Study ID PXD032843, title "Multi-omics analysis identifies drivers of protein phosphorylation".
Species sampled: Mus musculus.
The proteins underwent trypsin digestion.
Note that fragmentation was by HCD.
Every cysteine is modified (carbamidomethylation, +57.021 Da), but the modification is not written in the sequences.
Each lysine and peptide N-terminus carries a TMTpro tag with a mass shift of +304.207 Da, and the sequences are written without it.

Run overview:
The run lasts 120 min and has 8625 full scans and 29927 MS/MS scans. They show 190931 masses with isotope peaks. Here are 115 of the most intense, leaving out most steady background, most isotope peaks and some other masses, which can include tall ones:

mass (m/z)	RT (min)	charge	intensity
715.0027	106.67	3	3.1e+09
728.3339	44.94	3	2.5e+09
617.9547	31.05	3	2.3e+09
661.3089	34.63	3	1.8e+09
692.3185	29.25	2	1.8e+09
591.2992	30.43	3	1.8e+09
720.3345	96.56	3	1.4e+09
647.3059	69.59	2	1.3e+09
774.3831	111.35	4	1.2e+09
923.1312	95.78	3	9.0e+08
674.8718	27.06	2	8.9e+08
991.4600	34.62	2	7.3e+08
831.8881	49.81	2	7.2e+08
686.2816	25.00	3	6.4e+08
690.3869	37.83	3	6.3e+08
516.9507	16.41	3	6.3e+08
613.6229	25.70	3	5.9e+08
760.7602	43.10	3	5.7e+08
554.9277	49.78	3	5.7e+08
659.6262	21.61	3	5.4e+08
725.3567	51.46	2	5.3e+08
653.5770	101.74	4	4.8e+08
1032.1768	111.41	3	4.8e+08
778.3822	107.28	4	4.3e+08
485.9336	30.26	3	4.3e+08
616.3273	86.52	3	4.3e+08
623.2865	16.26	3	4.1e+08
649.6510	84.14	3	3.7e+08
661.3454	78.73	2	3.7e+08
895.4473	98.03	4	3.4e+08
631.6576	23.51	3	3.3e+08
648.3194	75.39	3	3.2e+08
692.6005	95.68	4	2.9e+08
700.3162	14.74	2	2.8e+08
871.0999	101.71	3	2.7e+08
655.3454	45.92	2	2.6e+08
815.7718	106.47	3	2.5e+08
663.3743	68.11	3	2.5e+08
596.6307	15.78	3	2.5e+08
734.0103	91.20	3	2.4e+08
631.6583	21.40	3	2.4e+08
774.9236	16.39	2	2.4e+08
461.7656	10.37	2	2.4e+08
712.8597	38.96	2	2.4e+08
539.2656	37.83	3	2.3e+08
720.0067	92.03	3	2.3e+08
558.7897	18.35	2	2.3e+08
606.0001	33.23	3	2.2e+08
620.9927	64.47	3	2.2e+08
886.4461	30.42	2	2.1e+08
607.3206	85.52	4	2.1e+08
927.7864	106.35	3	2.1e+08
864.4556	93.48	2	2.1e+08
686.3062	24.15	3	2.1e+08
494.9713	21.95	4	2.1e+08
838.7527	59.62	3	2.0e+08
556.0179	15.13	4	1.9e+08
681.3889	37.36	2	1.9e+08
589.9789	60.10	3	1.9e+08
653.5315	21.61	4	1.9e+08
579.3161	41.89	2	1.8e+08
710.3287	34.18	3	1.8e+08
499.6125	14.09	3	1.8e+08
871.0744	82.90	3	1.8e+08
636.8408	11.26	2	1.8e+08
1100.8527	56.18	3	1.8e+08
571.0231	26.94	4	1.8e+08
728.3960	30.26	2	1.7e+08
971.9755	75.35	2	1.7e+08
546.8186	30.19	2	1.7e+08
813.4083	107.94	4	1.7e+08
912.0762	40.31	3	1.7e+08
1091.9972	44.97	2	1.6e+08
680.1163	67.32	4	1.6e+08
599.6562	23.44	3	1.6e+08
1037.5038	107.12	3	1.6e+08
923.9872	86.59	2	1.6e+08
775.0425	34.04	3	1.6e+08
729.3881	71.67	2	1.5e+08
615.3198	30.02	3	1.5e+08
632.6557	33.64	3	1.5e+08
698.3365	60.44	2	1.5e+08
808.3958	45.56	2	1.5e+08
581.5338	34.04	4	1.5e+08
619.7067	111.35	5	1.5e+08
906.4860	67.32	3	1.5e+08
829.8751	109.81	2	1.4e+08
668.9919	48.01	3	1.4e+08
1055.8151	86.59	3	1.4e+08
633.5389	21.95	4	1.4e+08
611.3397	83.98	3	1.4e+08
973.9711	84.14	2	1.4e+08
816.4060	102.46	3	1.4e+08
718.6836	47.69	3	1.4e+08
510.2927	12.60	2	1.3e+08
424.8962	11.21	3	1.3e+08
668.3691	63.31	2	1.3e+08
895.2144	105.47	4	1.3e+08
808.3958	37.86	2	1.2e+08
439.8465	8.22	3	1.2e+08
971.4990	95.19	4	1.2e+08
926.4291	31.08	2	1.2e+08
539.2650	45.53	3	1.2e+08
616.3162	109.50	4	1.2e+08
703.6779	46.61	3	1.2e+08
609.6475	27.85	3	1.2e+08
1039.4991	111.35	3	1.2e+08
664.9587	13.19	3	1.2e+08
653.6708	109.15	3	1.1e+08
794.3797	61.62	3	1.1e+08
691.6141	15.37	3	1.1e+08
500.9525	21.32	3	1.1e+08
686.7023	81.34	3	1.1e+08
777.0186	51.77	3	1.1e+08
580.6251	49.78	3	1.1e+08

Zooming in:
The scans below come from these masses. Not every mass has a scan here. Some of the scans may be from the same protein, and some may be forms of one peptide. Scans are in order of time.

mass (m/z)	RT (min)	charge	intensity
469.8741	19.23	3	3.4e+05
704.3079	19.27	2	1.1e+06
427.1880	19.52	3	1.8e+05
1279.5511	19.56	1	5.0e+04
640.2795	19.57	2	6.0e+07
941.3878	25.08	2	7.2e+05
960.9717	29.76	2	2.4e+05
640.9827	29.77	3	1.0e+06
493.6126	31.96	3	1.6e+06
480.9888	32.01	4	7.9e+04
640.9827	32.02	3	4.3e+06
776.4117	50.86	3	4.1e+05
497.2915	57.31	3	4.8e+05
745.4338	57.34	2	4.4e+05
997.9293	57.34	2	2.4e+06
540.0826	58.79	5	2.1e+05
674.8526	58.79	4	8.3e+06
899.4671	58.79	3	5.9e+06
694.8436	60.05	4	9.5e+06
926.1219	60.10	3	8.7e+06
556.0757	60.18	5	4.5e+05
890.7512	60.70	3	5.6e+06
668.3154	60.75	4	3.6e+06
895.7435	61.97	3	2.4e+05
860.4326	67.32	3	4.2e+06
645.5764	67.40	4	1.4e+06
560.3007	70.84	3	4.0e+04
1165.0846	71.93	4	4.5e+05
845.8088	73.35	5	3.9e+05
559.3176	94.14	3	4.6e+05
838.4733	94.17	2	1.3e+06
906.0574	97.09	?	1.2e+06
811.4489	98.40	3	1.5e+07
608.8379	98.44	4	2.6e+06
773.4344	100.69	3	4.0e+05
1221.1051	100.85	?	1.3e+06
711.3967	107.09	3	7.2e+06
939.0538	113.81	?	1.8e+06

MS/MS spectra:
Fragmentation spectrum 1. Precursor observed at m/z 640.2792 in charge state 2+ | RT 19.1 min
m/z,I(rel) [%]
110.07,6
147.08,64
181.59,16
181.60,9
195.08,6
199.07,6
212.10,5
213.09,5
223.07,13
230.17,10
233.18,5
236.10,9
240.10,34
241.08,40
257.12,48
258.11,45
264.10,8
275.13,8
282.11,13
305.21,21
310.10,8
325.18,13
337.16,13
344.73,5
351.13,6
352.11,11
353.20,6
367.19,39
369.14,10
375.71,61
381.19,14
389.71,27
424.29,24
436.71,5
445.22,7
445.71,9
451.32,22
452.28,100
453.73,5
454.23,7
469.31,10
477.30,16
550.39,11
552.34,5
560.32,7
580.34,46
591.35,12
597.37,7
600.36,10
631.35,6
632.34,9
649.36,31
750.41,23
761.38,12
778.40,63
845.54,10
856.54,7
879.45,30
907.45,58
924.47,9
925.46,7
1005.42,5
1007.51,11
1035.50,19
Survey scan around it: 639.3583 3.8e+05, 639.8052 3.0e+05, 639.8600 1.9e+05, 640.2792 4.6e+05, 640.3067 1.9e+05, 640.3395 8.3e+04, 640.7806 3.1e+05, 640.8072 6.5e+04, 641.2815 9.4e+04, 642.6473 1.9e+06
Proposed peptides:
  FQS[Phospho]EEQQ (99%)
Protein: Beta-casein (CSN2, P02666, Bos taurus), a common contaminant
Fragment matches: 147.08 y1; 275.13 y2; 452.28 b1; 580.34 b2; 1005.42 b5; 257.12 y2-H2O; 258.11 y2-NH3; 649.36 b3-H3PO4; 778.40 b4-H3PO4; 907.45 b5-H3PO4; 1035.50 b6-H3PO4; 424.29 a1; 552.34 a2; 305.21 tag ion

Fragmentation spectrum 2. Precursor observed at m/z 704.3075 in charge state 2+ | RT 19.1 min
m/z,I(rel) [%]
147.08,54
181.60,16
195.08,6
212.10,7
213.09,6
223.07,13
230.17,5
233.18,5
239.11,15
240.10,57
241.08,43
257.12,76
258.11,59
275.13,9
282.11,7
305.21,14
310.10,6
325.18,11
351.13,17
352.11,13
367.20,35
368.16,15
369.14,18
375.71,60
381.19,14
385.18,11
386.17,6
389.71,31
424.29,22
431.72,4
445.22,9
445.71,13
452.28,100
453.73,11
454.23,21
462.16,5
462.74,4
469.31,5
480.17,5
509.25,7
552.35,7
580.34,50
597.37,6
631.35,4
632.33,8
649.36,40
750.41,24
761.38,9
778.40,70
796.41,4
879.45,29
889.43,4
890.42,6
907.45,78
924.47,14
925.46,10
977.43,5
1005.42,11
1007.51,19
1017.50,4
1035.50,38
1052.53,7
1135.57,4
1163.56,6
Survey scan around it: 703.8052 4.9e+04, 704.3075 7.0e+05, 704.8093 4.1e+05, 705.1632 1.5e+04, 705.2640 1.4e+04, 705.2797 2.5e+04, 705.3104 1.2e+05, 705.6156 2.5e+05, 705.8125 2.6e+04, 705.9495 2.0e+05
Compared with scan 1, this peptide measures about 128.06 Da heavier. Recurring here: that scan's b1, b2, b5, y1 and y2.
Proposed peptides:
  FQS[Phospho]EEQQQ (99%)
Protein: Beta-casein (CSN2, P02666, Bos taurus), a common contaminant
Fragment matches: 147.08 y1; 275.13 y2; 452.28 b1; 580.34 b2; 1005.42 b5; 257.12 y2-H2O; 258.11 y2-NH3; 385.18 y3-H2O; 386.17 y3-NH3; 649.36 b3-H3PO4; 778.40 b4-H3PO4; 907.45 b5-H3PO4; 1035.50 b6-H3PO4; 1163.56 b7-H3PO4; 424.29 a1; 552.35 a2; 977.43 a5; 305.21 tag ion

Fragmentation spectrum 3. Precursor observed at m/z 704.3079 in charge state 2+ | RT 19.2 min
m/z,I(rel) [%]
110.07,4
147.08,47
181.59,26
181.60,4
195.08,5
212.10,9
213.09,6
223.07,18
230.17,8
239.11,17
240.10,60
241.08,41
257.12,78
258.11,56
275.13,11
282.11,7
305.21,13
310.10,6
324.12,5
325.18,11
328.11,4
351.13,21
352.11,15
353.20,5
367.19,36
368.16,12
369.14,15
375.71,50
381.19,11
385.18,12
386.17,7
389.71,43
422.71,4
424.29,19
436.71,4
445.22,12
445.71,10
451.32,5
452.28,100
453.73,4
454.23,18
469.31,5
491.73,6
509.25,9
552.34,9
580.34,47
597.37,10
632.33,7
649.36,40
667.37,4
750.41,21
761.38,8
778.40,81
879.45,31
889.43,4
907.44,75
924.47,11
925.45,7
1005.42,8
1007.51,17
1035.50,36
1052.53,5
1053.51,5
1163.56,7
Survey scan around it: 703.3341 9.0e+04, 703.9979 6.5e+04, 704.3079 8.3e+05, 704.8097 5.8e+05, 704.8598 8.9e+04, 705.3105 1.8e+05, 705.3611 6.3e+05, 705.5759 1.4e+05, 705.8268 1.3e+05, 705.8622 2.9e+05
Same precursor as scan 2 and at about the same time. Recurring here: that scan's b1, b2, b5, y1 and y2.
Proposed peptides:
  FQS[Phospho]EEQQQ (99%)
Protein: Beta-casein (CSN2, P02666, Bos taurus), a common contaminant
Fragment matches: 147.08 y1; 275.13 y2; 452.28 b1; 580.34 b2; 1005.42 b5; 257.12 y2-H2O; 258.11 y2-NH3; 385.18 y3-H2O; 386.17 y3-NH3; 649.36 b3-H3PO4; 778.40 b4-H3PO4; 907.44 b5-H3PO4; 1035.50 b6-H3PO4; 1163.56 b7-H3PO4; 424.29 a1; 552.34 a2; 305.21 tag ion

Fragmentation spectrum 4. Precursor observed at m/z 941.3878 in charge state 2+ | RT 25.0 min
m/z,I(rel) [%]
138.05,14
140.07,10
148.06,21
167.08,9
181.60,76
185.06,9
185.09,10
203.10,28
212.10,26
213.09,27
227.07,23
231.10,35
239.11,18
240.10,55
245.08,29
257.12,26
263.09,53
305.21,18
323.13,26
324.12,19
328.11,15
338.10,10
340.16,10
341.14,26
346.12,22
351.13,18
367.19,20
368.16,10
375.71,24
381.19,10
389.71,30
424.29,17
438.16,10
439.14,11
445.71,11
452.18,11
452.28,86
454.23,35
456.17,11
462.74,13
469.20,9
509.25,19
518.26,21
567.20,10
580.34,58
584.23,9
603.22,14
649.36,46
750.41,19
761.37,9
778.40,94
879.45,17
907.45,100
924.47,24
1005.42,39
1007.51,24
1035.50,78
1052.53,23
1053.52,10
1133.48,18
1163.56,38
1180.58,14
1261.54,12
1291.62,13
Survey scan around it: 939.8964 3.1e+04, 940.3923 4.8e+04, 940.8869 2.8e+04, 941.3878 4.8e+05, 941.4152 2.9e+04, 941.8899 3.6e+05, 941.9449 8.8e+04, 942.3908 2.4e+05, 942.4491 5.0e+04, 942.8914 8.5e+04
Against scan 3, this peptide measures about 474.16 Da heavier. Shared peaks include scan 3's b1, b2 and b5.
Proposed peptides:
  FQS[Phospho]EEQQQTEDE (99%)
Protein: Beta-casein (CSN2, P02666, Bos taurus), a common contaminant
Fragment matches: 148.06 y1; 263.09 y2; 452.28 b1; 580.34 b2; 1005.42 b5; 1133.48 b6; 1261.54 b7; 245.08 y2-H2O; 603.22 y5-H2O; 649.36 b3-H3PO4; 778.40 b4-H3PO4; 907.45 b5-H3PO4; 1035.50 b6-H3PO4; 1163.56 b7-H3PO4; 1291.62 b8-H3PO4; 424.29 a1; 203.10 int(TE-CO); 213.09 int(TE-H2O); 231.10 int(TE); 257.12 int(QQ); 328.11 int(TED-H2O); 346.12 int(TED); 305.21 tag ion

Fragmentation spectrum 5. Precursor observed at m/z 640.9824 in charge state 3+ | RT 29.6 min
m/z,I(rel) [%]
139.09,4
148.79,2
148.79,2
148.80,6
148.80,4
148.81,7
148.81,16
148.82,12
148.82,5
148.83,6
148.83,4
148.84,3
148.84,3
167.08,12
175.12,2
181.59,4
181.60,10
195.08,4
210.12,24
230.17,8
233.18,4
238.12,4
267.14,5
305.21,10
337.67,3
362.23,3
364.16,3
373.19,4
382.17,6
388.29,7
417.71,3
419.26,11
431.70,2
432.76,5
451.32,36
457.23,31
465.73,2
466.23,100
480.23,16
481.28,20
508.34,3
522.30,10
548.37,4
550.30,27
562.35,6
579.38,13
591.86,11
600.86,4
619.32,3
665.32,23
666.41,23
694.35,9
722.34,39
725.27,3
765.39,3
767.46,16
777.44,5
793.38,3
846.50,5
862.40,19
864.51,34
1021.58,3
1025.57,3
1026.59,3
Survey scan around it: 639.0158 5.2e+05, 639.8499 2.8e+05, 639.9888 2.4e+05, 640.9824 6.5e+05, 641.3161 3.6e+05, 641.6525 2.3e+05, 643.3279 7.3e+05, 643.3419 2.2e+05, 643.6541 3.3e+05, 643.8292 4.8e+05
Proposed peptides:
  GGMN[Deamidated]GAS[Phospho]PPTSQK (90%)
Protein: Myomesin-1 (Myom1, Q62234)
Fragment matches: 451.32 y1; 579.38 y2; 666.41 y3; 767.46 y4; 864.51 y5; 432.76 y5(2+); 481.28 y6(2+); 362.23 b1; 419.26 b2; 550.30 b3; 665.32 b4; 722.34 b5; 793.38 b6; 562.35 y2-NH3; 846.50 y5-H2O; 862.40 b7-H3PO4; 522.30 a3; 694.35 a5; 765.39 a6; 305.21 tag ion

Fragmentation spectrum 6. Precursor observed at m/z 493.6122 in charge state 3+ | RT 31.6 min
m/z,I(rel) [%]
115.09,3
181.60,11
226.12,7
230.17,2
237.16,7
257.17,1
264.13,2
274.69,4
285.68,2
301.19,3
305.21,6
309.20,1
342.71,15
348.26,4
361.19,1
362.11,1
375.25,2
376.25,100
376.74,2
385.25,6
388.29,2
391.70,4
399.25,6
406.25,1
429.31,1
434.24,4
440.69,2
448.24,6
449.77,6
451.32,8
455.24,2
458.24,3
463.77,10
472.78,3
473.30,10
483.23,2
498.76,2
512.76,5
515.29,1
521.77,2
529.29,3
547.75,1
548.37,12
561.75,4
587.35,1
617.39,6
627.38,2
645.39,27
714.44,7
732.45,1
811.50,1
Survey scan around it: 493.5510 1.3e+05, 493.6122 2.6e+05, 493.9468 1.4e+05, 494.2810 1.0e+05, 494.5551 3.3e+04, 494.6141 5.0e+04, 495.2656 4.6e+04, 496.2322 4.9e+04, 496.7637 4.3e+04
Proposed peptides:
  APPPPS[Phospho]PK (99%)
Protein: Protein cordon-bleu (Cobl, Q5NBX1)
Fragment matches: 451.32 y1; 548.37 y2; 274.69 y2(2+); 455.24 y5(2+); 376.25 b1; 473.30 b2; 617.39 y3-H3PO4; 309.20 y3-H3PO4(2+); 714.44 y4-H3PO4; 811.50 y5-H3PO4; 406.25 y5-H3PO4(2+); 348.26 a1; 362.11 int(PPS[Phospho]); 305.21 tag ion

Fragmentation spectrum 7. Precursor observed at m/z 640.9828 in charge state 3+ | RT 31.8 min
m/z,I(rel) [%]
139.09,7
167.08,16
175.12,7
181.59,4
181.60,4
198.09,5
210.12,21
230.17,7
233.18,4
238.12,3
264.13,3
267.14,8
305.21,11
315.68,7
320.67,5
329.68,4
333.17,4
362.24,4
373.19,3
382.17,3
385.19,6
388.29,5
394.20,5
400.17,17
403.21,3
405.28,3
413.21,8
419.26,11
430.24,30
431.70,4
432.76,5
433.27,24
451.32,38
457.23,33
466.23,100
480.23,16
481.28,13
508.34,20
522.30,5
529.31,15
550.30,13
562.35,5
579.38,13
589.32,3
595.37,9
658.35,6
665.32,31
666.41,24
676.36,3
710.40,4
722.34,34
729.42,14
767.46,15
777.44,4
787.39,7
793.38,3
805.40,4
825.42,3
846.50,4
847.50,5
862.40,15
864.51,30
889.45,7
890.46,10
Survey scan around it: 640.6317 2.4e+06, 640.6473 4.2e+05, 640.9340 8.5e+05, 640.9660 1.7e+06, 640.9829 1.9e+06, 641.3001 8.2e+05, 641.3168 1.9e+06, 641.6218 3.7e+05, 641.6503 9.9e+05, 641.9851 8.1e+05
The same precursor as scan 5, but 2 min later. Recurring here: that scan's b6, y1, y2, y3, y4, y5, y5(2+) and y6(2+).
Proposed peptides:
  GGMN[Deamidated]GAS[Phospho]PPTSQK (90%)
Protein: Myomesin-1 (Myom1, Q62234)
Fragment matches: 451.32 y1; 579.38 y2; 666.41 y3; 767.46 y4; 864.51 y5; 432.76 y5(2+); 481.28 y6(2+); 362.24 b1; 419.26 b2; 550.30 b3; 665.32 b4; 722.34 b5; 793.38 b6; 562.35 y2-NH3; 846.50 y5-H2O; 862.40 b7-H3PO4; 522.30 a3; 305.21 tag ion; 847.50 y5-H2O 13C

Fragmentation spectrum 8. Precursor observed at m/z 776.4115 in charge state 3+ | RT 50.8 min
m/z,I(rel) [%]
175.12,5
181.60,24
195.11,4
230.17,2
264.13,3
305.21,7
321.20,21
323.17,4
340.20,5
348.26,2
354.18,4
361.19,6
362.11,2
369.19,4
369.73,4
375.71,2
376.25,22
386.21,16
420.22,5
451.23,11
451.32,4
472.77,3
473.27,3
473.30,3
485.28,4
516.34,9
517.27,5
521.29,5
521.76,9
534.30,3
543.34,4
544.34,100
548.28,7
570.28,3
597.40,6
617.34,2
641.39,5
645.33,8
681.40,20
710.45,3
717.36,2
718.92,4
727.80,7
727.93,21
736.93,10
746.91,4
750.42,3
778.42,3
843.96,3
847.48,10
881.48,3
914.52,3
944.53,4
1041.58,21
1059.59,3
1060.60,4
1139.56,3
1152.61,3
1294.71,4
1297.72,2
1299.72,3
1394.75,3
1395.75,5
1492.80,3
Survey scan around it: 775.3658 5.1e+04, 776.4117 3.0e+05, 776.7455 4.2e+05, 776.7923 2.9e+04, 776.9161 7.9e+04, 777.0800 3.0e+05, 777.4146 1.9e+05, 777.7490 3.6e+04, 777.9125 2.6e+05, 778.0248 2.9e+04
Proposed peptides:
  APAPPPPQQPPPS[Phospho]PVVPNR (99%)
Protein: Protein cordon-bleu (Cobl, Q5NBX1)
Fragment matches: 175.12 y1; 386.21 y3; 485.28 y4; 681.40 y6; 521.76 y9(2+); 1139.56 y10; 570.28 y10(2+); 376.25 b1; 473.30 b2; 544.34 b3; 641.39 b4; 369.19 y3-NH3; 750.42 y7-H3PO4; 375.71 y7-H3PO4(2+); 847.48 y8-H3PO4; 944.53 y9-H3PO4; 472.77 y9-H3PO4(2+); 1041.58 y10-H3PO4; 521.29 y10-H3PO4(2+); 1394.75 y13-H3PO4; 348.26 a1; 516.34 a3; 195.11 int(PP); 323.17 int(PPQ); 354.18 int(PQQ); 362.11 int(PPS[Phospho]); 420.22 int(PPPQ); 451.23 int(PPQQ); 517.27 int(PPPPQ); 548.28 int(PPPQQ); 645.33 int(PPPPQQ); 305.21 tag ion; 1395.75 y13-H3PO4 13C

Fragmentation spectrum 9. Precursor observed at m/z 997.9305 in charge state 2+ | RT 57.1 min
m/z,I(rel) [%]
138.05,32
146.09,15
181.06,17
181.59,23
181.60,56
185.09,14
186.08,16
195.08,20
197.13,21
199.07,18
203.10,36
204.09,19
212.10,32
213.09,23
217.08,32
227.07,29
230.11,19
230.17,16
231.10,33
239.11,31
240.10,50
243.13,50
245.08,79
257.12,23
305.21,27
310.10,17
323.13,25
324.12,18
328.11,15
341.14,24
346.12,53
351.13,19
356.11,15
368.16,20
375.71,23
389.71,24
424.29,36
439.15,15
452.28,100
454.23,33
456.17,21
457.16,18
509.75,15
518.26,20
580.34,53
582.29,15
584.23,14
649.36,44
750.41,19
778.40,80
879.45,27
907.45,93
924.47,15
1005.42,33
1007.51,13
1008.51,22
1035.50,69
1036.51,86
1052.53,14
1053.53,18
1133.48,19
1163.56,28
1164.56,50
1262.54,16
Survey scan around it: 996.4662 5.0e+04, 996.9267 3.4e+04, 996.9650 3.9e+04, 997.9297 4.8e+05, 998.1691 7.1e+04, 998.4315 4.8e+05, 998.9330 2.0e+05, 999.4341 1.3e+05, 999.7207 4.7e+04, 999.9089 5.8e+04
Proposed peptides:
  FQS[Phospho]EEQQQTEDEL (40%)
  other (60%)
Protein: Beta-casein (CSN2, P02666, Bos taurus), a common contaminant, if the peptide is right
Fragment matches: 452.28 b1; 580.34 b2; 1005.42 b5; 1133.48 b6; 243.13 y2-H2O; 649.36 b3-H3PO4; 778.40 b4-H3PO4; 907.45 b5-H3PO4; 1035.50 b6-H3PO4; 1163.56 b7-H3PO4; 424.29 a1; 328.11 int(TED-H2O); 346.12 int(TED); 305.21 tag ion; 1036.51 b6-H3PO4 13C

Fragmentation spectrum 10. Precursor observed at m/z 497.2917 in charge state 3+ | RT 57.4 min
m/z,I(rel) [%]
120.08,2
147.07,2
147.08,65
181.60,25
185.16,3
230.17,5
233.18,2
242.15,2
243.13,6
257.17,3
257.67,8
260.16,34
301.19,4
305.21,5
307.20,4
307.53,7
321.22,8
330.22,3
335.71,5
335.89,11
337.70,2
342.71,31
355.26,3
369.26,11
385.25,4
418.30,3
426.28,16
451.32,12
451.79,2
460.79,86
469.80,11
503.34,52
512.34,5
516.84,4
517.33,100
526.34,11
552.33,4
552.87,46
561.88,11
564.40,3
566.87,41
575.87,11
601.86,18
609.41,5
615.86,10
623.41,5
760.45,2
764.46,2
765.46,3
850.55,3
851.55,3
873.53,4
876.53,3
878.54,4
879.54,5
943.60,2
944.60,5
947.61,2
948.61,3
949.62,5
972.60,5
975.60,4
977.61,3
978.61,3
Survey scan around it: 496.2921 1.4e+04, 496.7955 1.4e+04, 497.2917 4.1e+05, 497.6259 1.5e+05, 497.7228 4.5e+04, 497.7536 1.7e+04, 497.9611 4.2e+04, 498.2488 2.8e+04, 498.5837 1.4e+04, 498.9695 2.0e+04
Proposed peptides:
  KNS[Phospho]LVLQ (99%)
Protein: Myomesin-1 (Myom1, Q62234)
Fragment matches: 147.08 y1; 260.16 y2; 369.26 b1(2+); 851.55 b2; 426.28 b2(2+); 615.86 b5(2+); 242.15 y2-H2O; 243.13 y2-NH3; 460.79 b3-H3PO4(2+); 517.33 b4-H3PO4(2+); 566.87 b5-H3PO4(2+); 623.41 b6-H3PO4(2+); 305.21 tag ion

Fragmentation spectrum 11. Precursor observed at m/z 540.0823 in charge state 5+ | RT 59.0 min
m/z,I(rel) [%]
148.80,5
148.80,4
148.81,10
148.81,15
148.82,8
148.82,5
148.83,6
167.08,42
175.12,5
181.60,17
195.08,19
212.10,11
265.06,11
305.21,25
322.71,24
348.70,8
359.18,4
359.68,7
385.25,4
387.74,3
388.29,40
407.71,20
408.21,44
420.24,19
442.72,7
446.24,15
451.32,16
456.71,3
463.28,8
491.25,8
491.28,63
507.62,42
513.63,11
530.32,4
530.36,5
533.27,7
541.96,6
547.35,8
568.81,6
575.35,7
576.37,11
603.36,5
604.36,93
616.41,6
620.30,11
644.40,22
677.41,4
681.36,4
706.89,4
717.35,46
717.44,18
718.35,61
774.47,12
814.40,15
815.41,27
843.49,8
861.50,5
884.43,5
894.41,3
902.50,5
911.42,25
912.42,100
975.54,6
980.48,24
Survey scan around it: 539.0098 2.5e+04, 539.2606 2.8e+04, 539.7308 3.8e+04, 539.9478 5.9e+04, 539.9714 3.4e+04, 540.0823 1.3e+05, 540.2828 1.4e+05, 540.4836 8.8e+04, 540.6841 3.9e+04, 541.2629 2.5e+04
Proposed peptides:
  DALLGSNPNKPS[Phospho]PPSSPSSR (99%)
Protein: Myomesin-1 (Myom1, Q62234)
Fragment matches: 175.12 y1; 446.24 y4; 533.27 y5; 620.30 y6; 717.35 y7; 359.18 y7(2+); 814.40 y8; 407.71 y8(2+); 420.24 b1; 491.28 b2; 604.36 b3; 717.44 b4; 774.47 b5; 861.50 b6; 975.54 b7; 980.48 y10-H3PO4; 706.89 y11-H3PO4(2+); 843.49 b6-H2O; 463.28 a2; 576.37 a3; 644.40 int(PNK); 305.21 tag ion

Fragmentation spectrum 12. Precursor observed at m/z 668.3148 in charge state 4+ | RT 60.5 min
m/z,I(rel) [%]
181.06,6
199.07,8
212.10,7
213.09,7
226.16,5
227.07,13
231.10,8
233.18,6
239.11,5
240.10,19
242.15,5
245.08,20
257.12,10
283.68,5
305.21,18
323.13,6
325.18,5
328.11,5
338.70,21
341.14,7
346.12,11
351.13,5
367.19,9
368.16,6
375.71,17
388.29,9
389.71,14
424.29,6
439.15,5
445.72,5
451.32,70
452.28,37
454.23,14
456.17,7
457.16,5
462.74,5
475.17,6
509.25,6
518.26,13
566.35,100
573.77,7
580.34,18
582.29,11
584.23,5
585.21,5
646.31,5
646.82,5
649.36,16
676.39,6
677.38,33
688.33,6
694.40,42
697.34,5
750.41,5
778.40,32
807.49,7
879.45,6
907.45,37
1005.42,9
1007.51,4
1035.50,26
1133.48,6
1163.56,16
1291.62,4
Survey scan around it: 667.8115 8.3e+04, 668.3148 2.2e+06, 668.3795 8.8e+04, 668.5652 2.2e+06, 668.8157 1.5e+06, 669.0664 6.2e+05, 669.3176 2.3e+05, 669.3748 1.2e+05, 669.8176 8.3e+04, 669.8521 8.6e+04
Against scan 4, the neutral mass is about 788.47 Da heavier. Shared peaks include that scan's b1, b2, b5 and b6.
Proposed peptides:
  FQS[Phospho]EEQQQTEDELQDK (99%)
Protein: Beta-casein (CSN2, P02666, Bos taurus), a common contaminant
Fragment matches: 451.32 y1; 226.16 y1(2+); 566.35 y2; 283.68 y2(2+); 694.40 y3; 807.49 y4; 452.28 b1; 580.34 b2; 1005.42 b5; 1133.48 b6; 676.39 y3-H2O; 677.38 y3-NH3; 338.70 y3-H2O(2+); 582.29 y7-NH3(2+); 649.36 b3-H3PO4; 778.40 b4-H3PO4; 907.45 b5-H3PO4; 1035.50 b6-H3PO4; 1163.56 b7-H3PO4; 1291.62 b8-H3PO4; 424.29 a1; 213.09 int(TE-H2O); 227.07 int(ED-H2O); 231.10 int(TE); 242.15 int(LQ); 245.08 int(ED); 257.12 int(QQ); 328.11 int(TED-H2O); 346.12 int(TED); 475.17 int(TEDE); 305.21 tag ion

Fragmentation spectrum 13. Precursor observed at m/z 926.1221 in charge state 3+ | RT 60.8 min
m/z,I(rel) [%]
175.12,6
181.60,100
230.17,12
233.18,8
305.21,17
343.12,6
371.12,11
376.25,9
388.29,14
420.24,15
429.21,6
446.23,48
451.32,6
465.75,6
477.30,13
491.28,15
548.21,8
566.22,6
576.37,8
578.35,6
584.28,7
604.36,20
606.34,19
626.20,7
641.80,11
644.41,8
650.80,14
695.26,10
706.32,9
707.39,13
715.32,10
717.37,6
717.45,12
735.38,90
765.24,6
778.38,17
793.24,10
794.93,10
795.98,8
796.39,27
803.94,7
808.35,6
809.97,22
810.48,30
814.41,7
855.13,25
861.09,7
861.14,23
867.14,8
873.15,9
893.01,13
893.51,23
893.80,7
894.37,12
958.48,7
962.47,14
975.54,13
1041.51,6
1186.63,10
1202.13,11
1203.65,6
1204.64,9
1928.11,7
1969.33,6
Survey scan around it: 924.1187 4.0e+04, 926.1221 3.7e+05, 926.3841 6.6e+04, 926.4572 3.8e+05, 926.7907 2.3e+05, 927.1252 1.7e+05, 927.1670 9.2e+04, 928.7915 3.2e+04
Relative to scan 11, this peptide measures about 79.97 Da heavier. Shared peaks include that scan's b1, b2, b3, b4, b7, y1 and y4. Moved by the same mass: that scan's y8 to 894.37.
Proposed peptides:
  DALLGSNPNKPS[Phospho]PPSS[Phospho]PSSR (85%)
  DALLGSNPNKPS[Phospho]PPS[Phospho]SPSSR (15%)
The peaks do not settle the modification site.
Protein: Myomesin-1 (Myom1, Q62234)
Fragment matches, taking the likeliest candidate: 175.12 y1; 446.23 y4; 894.37 y8; 420.24 b1; 491.28 b2; 604.36 b3; 717.45 b4; 975.54 b7; 1186.63 b9; 809.97 b10(2+); 429.21 y4-NH3; 796.39 y8-H3PO4; 893.01 b12-H3PO4(2+); 576.37 a3; 644.41 int(PNK); 305.21 tag ion; 810.48 b10(2+) 13C; 893.51 b12-H3PO4(2+) 13C

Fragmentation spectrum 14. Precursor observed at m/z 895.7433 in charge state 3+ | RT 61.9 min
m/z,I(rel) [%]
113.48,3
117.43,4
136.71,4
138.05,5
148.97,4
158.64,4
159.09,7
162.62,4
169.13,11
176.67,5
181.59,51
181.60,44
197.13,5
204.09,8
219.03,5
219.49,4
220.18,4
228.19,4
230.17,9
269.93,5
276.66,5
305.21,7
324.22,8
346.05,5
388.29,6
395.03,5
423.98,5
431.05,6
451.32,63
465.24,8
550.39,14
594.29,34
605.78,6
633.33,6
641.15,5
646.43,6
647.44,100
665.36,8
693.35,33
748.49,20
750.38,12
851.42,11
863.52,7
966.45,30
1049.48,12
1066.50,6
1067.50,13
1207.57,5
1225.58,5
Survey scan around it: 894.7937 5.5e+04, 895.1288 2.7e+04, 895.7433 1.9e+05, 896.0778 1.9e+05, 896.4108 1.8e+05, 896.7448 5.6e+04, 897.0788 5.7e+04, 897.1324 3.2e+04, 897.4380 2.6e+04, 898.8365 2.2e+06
Proposed peptides:
  CEVGTDTWS[Phospho]QCNDTPVK (98%)
Protein: Myomesin-1 (Myom1, Q62234)
Fragment matches: 451.32 y1; 550.39 y2; 647.44 y3; 324.22 y3(2+); 748.49 y4; 863.52 y5; 633.33 y8(2+); 465.24 b1; 594.29 b2; 693.35 b3; 750.38 b4; 851.42 b5; 966.45 b6; 1067.50 b7; 1049.48 b7-H2O; 665.36 a3; 169.13 int(PV-CO); 197.13 int(PV); 159.09 imm. W; 305.21 tag ion

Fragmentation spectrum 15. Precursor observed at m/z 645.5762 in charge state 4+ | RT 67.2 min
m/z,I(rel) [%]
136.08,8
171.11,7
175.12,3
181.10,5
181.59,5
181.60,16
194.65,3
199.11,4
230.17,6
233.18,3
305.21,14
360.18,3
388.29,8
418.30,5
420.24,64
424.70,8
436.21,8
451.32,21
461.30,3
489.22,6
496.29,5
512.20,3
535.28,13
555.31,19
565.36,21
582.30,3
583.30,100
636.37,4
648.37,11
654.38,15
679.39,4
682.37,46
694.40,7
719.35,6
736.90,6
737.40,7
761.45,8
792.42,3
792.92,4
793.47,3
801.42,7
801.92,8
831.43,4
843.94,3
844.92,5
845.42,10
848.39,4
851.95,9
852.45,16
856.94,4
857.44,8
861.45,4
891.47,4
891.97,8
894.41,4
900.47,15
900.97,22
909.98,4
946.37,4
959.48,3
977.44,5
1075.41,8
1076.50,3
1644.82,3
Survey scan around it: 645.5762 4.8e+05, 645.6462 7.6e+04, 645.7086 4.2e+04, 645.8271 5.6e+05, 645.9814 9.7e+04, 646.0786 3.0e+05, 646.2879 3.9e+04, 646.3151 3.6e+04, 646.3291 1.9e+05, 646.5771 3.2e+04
Proposed peptides:
  DYVPTEDS[Phospho]PRLEVENK (99%)
Protein: Myomesin-1 (Myom1, Q62234)
Fragment matches: 451.32 y1; 565.36 y2; 694.40 y3; 793.47 y4; 420.24 b1; 583.30 b2; 682.37 b3; 636.37 y8-NH3(2+); 679.39 y9-H3PO4(2+); 736.90 y10-H3PO4(2+); 801.42 y11-H3PO4(2+); 851.95 y12-H3PO4(2+); 900.47 y13-H3PO4(2+); 844.92 b12-H3PO4(2+); 555.31 a2; 654.38 a3; 171.11 int(PT-CO); 181.10 int(PT-H2O); 199.11 int(PT); 496.29 int(PRLE); 136.08 imm. Y; 305.21 tag ion; 737.40 y10-H3PO4(2+) 13C; 801.92 y11-H3PO4(2+) 13C; 845.42 b12-H3PO4(2+) 13C; 852.45 y12-H3PO4(2+) 13C; 900.97 y13-H3PO4(2+) 13C

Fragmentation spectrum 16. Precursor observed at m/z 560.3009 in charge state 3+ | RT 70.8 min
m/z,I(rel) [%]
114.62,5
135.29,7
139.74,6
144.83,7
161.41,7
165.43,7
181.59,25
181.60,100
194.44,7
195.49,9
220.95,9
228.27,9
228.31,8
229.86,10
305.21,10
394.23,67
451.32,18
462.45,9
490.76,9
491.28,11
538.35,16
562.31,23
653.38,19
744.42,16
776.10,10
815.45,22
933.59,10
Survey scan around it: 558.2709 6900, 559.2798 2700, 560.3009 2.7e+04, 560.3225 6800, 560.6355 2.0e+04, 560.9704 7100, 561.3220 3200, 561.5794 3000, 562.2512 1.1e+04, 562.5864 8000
Proposed peptides:
  GEALS[Phospho]ALDSK (99%)
Protein: Vesicle-trafficking protein SEC22b (Sec22b, O08547)
Fragment matches: 451.32 y1; 538.35 y2; 653.38 y3; 491.28 b2; 562.31 b3; 744.42 b5-H3PO4; 815.45 b6-H3PO4; 305.21 tag ion

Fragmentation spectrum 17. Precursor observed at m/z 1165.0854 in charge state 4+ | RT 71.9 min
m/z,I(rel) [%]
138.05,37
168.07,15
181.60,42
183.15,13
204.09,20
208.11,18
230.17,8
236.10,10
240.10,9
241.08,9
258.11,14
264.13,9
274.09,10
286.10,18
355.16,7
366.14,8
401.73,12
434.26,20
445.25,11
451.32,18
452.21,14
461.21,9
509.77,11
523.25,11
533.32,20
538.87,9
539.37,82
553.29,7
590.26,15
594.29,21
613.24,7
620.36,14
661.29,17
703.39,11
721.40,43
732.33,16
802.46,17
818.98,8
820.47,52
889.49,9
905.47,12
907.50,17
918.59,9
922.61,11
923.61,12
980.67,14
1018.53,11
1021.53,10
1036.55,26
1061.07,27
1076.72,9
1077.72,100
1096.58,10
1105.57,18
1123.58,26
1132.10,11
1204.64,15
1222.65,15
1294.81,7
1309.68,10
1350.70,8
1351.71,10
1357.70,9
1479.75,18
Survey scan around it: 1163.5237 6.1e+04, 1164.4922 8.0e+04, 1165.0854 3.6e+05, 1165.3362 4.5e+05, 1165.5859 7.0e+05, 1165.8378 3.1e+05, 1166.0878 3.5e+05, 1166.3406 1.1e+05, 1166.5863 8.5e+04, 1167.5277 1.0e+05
Proposed peptides:
  EVSTVSESVQEPLSS[Phospho]PPQEAAPEEEQSQSEPPKK (80%)
  EVSTVSESVQEPLS[Phospho]SPPQEAAPEEEQSQSEPPKK (20%)
The peaks do not settle the modification site.
Protein: Myomesin-1 (Myom1, Q62234)
Fragment matches, taking the likeliest candidate: 451.32 y1; 980.67 y3; 1077.72 y4; 539.37 y4(2+); 818.98 y9(2+); 1061.07 y13(2+); 1096.58 y14(2+); 1132.10 y15(2+); 1357.70 y19(2+); 905.47 y19(3+); 434.26 b1; 533.32 b2; 620.36 b3; 721.40 b4; 820.47 b5; 907.50 b6; 1036.55 b7; 1123.58 b8; 1222.65 b9; 1350.70 b10; 1479.75 b11; 703.39 b4-H2O; 802.46 b5-H2O; 889.49 b6-H2O; 1018.53 b7-H2O; 1105.57 b8-H2O; 1204.64 b9-H2O; 240.10 int(QE-H2O); 258.11 int(QE); 355.16 int(QEP); 452.21 int(PPQE); 523.25 int(PPQEA); 594.29 int(PPQEAA); 613.24 int(PEEEQ); 1351.71 b10 13C

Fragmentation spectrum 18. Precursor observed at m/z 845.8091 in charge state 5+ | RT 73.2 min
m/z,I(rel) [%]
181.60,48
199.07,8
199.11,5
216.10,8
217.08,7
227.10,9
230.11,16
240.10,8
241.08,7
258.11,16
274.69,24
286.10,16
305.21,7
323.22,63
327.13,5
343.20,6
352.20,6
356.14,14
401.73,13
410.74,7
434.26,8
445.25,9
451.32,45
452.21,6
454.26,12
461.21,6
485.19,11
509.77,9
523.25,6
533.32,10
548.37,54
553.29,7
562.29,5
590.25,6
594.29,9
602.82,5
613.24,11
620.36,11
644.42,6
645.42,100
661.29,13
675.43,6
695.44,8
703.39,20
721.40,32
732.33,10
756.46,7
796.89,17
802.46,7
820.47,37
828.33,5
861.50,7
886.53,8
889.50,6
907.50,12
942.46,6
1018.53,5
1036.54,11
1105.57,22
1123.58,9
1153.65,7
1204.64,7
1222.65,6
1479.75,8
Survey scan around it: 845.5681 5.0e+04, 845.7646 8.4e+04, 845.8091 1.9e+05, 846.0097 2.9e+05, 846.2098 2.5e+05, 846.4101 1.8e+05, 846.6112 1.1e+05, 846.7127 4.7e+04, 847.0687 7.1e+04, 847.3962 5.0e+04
Proposed peptides:
  EVSTVSESVQEPLSS[Phospho]PPQEAAPEEEQSQSEPPK (45%)
  EVSTVSESVQEPLSSPPQEAAPEEEQS[Phospho]QSEPPK (30%)
  EVSTVSESVQEPLS[Phospho]SPPQEAAPEEEQSQSEPPK (10%)
The peaks do not settle the modification site.
Protein: Myomesin-1 (Myom1, Q62234)
Fragment matches, taking the likeliest candidate: 451.32 y1; 548.37 y2; 274.69 y2(2+); 645.42 y3; 323.22 y3(2+); 861.50 y5; 1204.64 y8; 602.82 y8(2+); 434.26 b1; 533.32 b2; 620.36 b3; 721.40 b4; 820.47 b5; 907.50 b6; 1036.54 b7; 1123.58 b8; 1222.65 b9; 1479.75 b11; 756.46 y4-H2O; 703.39 b4-H2O; 802.46 b5-H2O; 889.50 b6-H2O; 1018.53 b7-H2O; 1105.57 b8-H2O; 199.07 int(SE-H2O); 199.11 int(EP-CO); 216.10 int(QS); 217.08 int(SE); 227.10 int(EP); 230.11 int(QE-CO); 240.10 int(QE-H2O); 258.11 int(QE); 356.14 int(PEE); 452.21 int(PPQE); 485.19 int(PEEE); 523.25 int(PPQEA); 594.29 int(PPQEAA); 613.24 int(PEEEQ); 305.21 tag ion

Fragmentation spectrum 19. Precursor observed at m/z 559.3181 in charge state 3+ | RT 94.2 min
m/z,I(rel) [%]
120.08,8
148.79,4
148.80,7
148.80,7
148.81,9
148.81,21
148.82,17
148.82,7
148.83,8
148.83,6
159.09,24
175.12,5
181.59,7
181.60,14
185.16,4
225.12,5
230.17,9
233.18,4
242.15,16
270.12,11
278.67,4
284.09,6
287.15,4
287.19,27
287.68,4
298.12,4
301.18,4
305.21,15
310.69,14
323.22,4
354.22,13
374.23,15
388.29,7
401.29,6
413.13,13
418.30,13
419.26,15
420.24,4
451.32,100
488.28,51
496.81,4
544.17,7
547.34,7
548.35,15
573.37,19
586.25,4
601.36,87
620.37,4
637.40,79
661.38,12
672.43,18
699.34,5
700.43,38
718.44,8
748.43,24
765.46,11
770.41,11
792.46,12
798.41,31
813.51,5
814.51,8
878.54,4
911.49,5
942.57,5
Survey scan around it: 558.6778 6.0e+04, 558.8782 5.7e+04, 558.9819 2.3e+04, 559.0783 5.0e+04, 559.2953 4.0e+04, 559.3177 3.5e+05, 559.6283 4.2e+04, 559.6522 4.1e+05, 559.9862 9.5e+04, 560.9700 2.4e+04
Proposed peptides:
  NS[Phospho]LVLQWK (99%)
Protein: Myomesin-1 (Myom1, Q62234)
Fragment matches: 451.32 y1; 637.40 y2; 765.46 y3; 878.54 y4; 419.26 b1; 586.25 b2; 699.34 b3; 798.41 b4; 911.49 b5; 620.37 y2-NH3; 310.69 y2-NH3(2+); 748.43 y3-NH3; 488.28 b2-H3PO4; 601.36 b3-H3PO4; 700.43 b4-H3PO4; 813.51 b5-H3PO4; 770.41 a4; 242.15 int(LQ); 159.09 imm. W; 305.21 tag ion

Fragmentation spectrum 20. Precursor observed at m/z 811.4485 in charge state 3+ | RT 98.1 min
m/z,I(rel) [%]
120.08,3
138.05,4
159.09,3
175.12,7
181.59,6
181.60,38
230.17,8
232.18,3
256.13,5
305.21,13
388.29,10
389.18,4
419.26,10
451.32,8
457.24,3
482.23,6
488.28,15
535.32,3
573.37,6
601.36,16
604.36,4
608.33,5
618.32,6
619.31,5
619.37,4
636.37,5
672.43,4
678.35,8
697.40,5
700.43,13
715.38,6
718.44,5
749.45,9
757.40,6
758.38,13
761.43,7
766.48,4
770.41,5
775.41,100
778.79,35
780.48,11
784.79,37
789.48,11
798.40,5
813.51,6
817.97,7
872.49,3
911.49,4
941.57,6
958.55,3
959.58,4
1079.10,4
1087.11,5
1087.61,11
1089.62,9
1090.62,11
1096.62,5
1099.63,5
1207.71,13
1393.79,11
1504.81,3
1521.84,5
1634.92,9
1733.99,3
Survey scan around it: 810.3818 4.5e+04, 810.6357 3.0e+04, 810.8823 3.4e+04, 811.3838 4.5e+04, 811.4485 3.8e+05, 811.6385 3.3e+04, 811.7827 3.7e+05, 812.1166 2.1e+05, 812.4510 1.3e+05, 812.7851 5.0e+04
Compared with scan 19, the neutral mass is about 756.39 Da heavier. The peaks in common include scan 19's b1, b4 and b5. Moved by the same mass: scan 19's y1 to 1207.71 (y8 here), y2 to 1393.79 (y9 here), y3 to 1521.84 (y10 here), y4 to 1634.92 (y11 here).
Proposed peptides:
  NS[Phospho]LVLQWKPPVYSGR (99%)
Protein: Myomesin-1 (Myom1, Q62234)
Fragment matches: 175.12 y1; 482.23 y4; 678.35 y6; 775.41 y7; 1207.71 y8; 604.36 y8(2+); 1393.79 y9; 697.40 y9(2+); 1521.84 y10; 761.43 y10(2+); 1634.92 y11; 817.97 y11(2+); 1733.99 y12; 419.26 b1; 798.40 b4; 911.49 b5; 757.40 y7-H2O; 758.38 y7-NH3; 1504.81 y10-NH3; 958.55 y14-H3PO4(2+); 488.28 b2-H3PO4; 601.36 b3-H3PO4; 700.43 b4-H3PO4; 813.51 b5-H3PO4; 941.57 b6-H3PO4; 780.48 b8-H3PO4(2+); 770.41 a4; 778.79 precursor-H3PO4(3+); 457.24 int(PPVY); 159.09 imm. W; 305.21 tag ion

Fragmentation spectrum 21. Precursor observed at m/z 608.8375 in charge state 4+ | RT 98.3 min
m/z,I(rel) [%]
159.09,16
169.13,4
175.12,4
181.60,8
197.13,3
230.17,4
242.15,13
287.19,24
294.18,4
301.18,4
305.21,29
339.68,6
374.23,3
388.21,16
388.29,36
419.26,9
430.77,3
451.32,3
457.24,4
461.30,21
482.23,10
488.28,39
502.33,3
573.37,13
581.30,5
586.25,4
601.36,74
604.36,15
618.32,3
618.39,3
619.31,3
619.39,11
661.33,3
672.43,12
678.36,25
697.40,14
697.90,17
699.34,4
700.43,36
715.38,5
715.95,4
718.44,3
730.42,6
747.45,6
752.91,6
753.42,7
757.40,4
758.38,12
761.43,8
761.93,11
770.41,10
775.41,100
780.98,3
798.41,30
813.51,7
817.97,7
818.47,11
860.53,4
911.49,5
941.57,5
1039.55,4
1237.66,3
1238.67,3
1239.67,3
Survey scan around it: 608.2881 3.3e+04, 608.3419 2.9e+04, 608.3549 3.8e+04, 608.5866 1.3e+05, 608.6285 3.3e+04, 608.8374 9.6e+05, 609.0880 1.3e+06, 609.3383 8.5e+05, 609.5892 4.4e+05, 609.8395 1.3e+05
The same neutral mass as scan 20, in a different charge state and at about the same time. The peaks in common include scan 20's y1, y4, y6, y7, y8(2+), y9(2+), y10(2+) and y11(2+).
Proposed peptides:
  NS[Phospho]LVLQWKPPVYSGR (99%)
Protein: Myomesin-1 (Myom1, Q62234)
Fragment matches: 175.12 y1; 482.23 y4; 581.30 y5; 678.36 y6; 339.68 y6(2+); 775.41 y7; 388.21 y7(2+); 604.36 y8(2+); 697.40 y9(2+); 761.43 y10(2+); 817.97 y11(2+); 419.26 b1; 586.25 b2; 699.34 b3; 798.41 b4; 911.49 b5; 1039.55 b6; 661.33 y6-NH3; 757.40 y7-H2O; 758.38 y7-NH3; 752.91 y10-NH3(2+); 488.28 b2-H3PO4; 601.36 b3-H3PO4; 700.43 b4-H3PO4; 813.51 b5-H3PO4; 941.57 b6-H3PO4; 770.41 a4; 169.13 int(PV-CO); 197.13 int(PV); 242.15 int(LQ); 294.18 int(PPV); 457.24 int(PPVY); 619.39 int(WK); 747.45 int(QWK); 860.53 int(LQWK); 159.09 imm. W; 305.21 tag ion; 697.90 y9(2+) 13C; 753.42 y10-NH3(2+) 13C; 761.93 y10(2+) 13C; 818.47 y11(2+) 13C

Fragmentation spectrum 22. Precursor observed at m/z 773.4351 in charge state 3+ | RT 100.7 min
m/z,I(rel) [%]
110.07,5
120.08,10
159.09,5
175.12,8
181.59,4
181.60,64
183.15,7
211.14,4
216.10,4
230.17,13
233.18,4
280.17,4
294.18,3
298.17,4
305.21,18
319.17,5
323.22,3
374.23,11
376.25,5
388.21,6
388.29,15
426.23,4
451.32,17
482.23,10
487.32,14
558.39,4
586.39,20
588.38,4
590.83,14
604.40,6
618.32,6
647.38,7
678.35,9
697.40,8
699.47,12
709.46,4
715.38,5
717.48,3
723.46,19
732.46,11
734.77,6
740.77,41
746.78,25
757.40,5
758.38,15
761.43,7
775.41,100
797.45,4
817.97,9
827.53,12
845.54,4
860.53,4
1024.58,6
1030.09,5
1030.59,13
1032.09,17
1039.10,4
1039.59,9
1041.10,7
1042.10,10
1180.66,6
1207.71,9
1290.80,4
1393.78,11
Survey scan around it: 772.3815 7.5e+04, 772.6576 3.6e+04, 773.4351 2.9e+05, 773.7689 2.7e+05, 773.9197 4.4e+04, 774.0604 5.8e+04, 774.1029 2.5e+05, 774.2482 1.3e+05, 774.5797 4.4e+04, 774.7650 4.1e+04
Compared with scan 21, the neutral mass is about 114.04 Da lighter. The peaks in common include that scan's y1, y4, y6, y7, y7(2+), y9(2+), y10(2+) and y11(2+). Shifted by that mass: that scan's b5 to 797.45 (b4 here).
Proposed peptides:
  S[Phospho]LVLQWKPPVYSGR (99%)
Protein: Myomesin-1 (Myom1, Q62234)
Fragment matches: 175.12 y1; 319.17 y3; 482.23 y4; 678.35 y6; 775.41 y7; 388.21 y7(2+); 1207.71 y8; 1393.78 y9; 697.40 y9(2+); 761.43 y10(2+); 817.97 y11(2+); 797.45 b4; 757.40 y7-H2O; 758.38 y7-NH3; 487.32 b2-H3PO4; 586.39 b3-H3PO4; 699.47 b4-H3PO4; 827.53 b5-H3PO4; 723.46 b7-H3PO4(2+); 740.77 precursor-H3PO4(3+); 294.18 int(PPV); 860.53 int(LQWK); 159.09 imm. W; 305.21 tag ion

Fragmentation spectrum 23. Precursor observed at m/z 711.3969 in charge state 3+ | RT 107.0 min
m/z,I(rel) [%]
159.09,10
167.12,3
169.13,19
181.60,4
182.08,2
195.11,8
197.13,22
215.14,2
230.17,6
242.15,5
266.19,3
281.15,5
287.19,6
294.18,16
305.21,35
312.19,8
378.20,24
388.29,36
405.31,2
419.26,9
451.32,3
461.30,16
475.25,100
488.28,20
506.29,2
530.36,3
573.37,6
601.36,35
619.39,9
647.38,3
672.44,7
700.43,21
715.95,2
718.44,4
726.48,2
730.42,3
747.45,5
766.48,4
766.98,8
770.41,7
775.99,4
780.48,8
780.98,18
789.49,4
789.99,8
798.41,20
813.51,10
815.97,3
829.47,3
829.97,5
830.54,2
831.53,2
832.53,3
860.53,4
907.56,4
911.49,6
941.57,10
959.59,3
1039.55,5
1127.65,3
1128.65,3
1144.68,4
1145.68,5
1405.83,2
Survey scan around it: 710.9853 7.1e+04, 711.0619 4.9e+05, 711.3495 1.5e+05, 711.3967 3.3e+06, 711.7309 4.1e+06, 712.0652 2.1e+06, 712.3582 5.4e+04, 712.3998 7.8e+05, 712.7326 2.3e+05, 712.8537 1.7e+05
Against scan 21, this peptide measures about 300.15 Da lighter. Shared peaks include scan 21's b1, b4, b5 and b6. Shifted by that mass: scan 21's y4 to 182.08 (y1 here), y5 to 281.15 (y2 here), y6 to 378.20 (y3 here), y7 to 475.25 (y4 here).
Proposed peptides:
  NS[Phospho]LVLQWKPPVY (99%)
Protein: Myomesin-1 (Myom1, Q62234)
Fragment matches: 182.08 y1; 281.15 y2; 378.20 y3; 475.25 y4; 907.56 y5; 419.26 b1; 798.41 b4; 911.49 b5; 1039.55 b6; 829.47 b8(2+); 488.28 b2-H3PO4; 601.36 b3-H3PO4; 700.43 b4-H3PO4; 813.51 b5-H3PO4; 941.57 b6-H3PO4; 1127.65 b7-H3PO4; 780.48 b8-H3PO4(2+); 770.41 a4; 167.12 int(PP-CO); 169.13 int(PV-CO); 195.11 int(PP); 197.13 int(PV); 242.15 int(LQ); 294.18 int(PPV); 530.36 int(KP); 619.39 int(WK); 726.48 int(KPPV); 747.45 int(QWK); 860.53 int(LQWK); 159.09 imm. W; 305.21 tag ion; 829.97 b8(2+) 13C; 1128.65 b7-H3PO4 13C

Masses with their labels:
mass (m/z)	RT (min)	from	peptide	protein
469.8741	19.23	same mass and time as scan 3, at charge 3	FQS[Phospho]EEQQQ	CSN2 of Bos taurus, a contaminant
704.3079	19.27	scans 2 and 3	FQS[Phospho]EEQQQ	CSN2 of Bos taurus, a contaminant
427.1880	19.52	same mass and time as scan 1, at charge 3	FQS[Phospho]EEQQ	CSN2 of Bos taurus, a contaminant
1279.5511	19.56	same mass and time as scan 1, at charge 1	FQS[Phospho]EEQQ	CSN2 of Bos taurus, a contaminant
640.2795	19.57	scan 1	FQS[Phospho]EEQQ	CSN2 of Bos taurus, a contaminant
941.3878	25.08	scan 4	FQS[Phospho]EEQQQTEDE	CSN2 of Bos taurus, a contaminant
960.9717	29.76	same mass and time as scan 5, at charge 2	GGMN[Deamidated]GAS[Phospho]PPTSQK	Myom1
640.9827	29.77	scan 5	GGMN[Deamidated]GAS[Phospho]PPTSQK	Myom1
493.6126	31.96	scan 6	APPPPS[Phospho]PK	Cobl
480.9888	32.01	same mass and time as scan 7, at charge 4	GGMN[Deamidated]GAS[Phospho]PPTSQK	Myom1
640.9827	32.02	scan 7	GGMN[Deamidated]GAS[Phospho]PPTSQK	Myom1
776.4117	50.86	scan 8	APAPPPPQQPPPS[Phospho]PVVPNR	Cobl
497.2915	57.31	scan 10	KNS[Phospho]LVLQ	Myom1
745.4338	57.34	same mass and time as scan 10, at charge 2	KNS[Phospho]LVLQ	Myom1
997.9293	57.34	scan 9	FQS[Phospho]EEQQQTEDEL (only a guess)	CSN2 of Bos taurus, a contaminant, if the peptide is right
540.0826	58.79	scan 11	DALLGSNPNKPS[Phospho]PPSSPSSR	Myom1
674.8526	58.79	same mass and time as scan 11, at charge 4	DALLGSNPNKPS[Phospho]PPSSPSSR	Myom1
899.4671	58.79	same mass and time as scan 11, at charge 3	DALLGSNPNKPS[Phospho]PPSSPSSR	Myom1
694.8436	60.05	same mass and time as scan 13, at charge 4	DALLGSNPNKPS[Phospho]PPSS[Phospho]PSSR (site uncertain)	Myom1
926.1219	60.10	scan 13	DALLGSNPNKPS[Phospho]PPSS[Phospho]PSSR (site uncertain)	Myom1
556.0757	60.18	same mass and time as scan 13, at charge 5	DALLGSNPNKPS[Phospho]PPSS[Phospho]PSSR (site uncertain)	Myom1
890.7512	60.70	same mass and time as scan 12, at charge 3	FQS[Phospho]EEQQQTEDELQDK	CSN2 of Bos taurus, a contaminant
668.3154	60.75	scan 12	FQS[Phospho]EEQQQTEDELQDK	CSN2 of Bos taurus, a contaminant
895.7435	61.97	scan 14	CEVGTDTWS[Phospho]QCNDTPVK	Myom1
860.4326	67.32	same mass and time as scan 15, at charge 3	DYVPTEDS[Phospho]PRLEVENK	Myom1
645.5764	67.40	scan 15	DYVPTEDS[Phospho]PRLEVENK	Myom1
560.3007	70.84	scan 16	GEALS[Phospho]ALDSK	Sec22b
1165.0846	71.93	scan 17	EVSTVSESVQEPLSS[Phospho]PPQEAAPEEEQSQSEPPKK (site uncertain)	Myom1
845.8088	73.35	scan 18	EVSTVSESVQEPLSS[Phospho]PPQEAAPEEEQSQSEPPK (site uncertain)	Myom1
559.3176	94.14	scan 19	NS[Phospho]LVLQWK	Myom1
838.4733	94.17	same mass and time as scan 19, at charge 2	NS[Phospho]LVLQWK	Myom1
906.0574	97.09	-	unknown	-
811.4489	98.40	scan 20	NS[Phospho]LVLQWKPPVYSGR	Myom1
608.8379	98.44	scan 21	NS[Phospho]LVLQWKPPVYSGR	Myom1
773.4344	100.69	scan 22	S[Phospho]LVLQWKPPVYSGR	Myom1
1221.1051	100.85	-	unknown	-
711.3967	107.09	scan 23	NS[Phospho]LVLQWKPPVY	Myom1
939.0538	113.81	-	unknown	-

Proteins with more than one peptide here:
- Scans 1, 2, 3, 4 and 12: 4 peptides of Beta-casein (CSN2, P02666, Bos taurus), a common contaminant. These scans cover residues 48-63 of its 224 residues. Scan 9 may belong here too.
- Scans 5, 7, 10, 11, 13, 14, 15, 17, 18, 19, 20, 21, 22 and 23: 11 peptides of Myomesin-1 (Myom1, Q62234). These scans cover residues 529-545, 839-871, 875-908, 1034-1049 and 1156-1171 of its 1667 residues.
- Scans 6 and 8: 2 peptides of Protein cordon-bleu (Cobl, Q5NBX1). These scans cover residues 327-334 and 360-378 of its 1337 residues.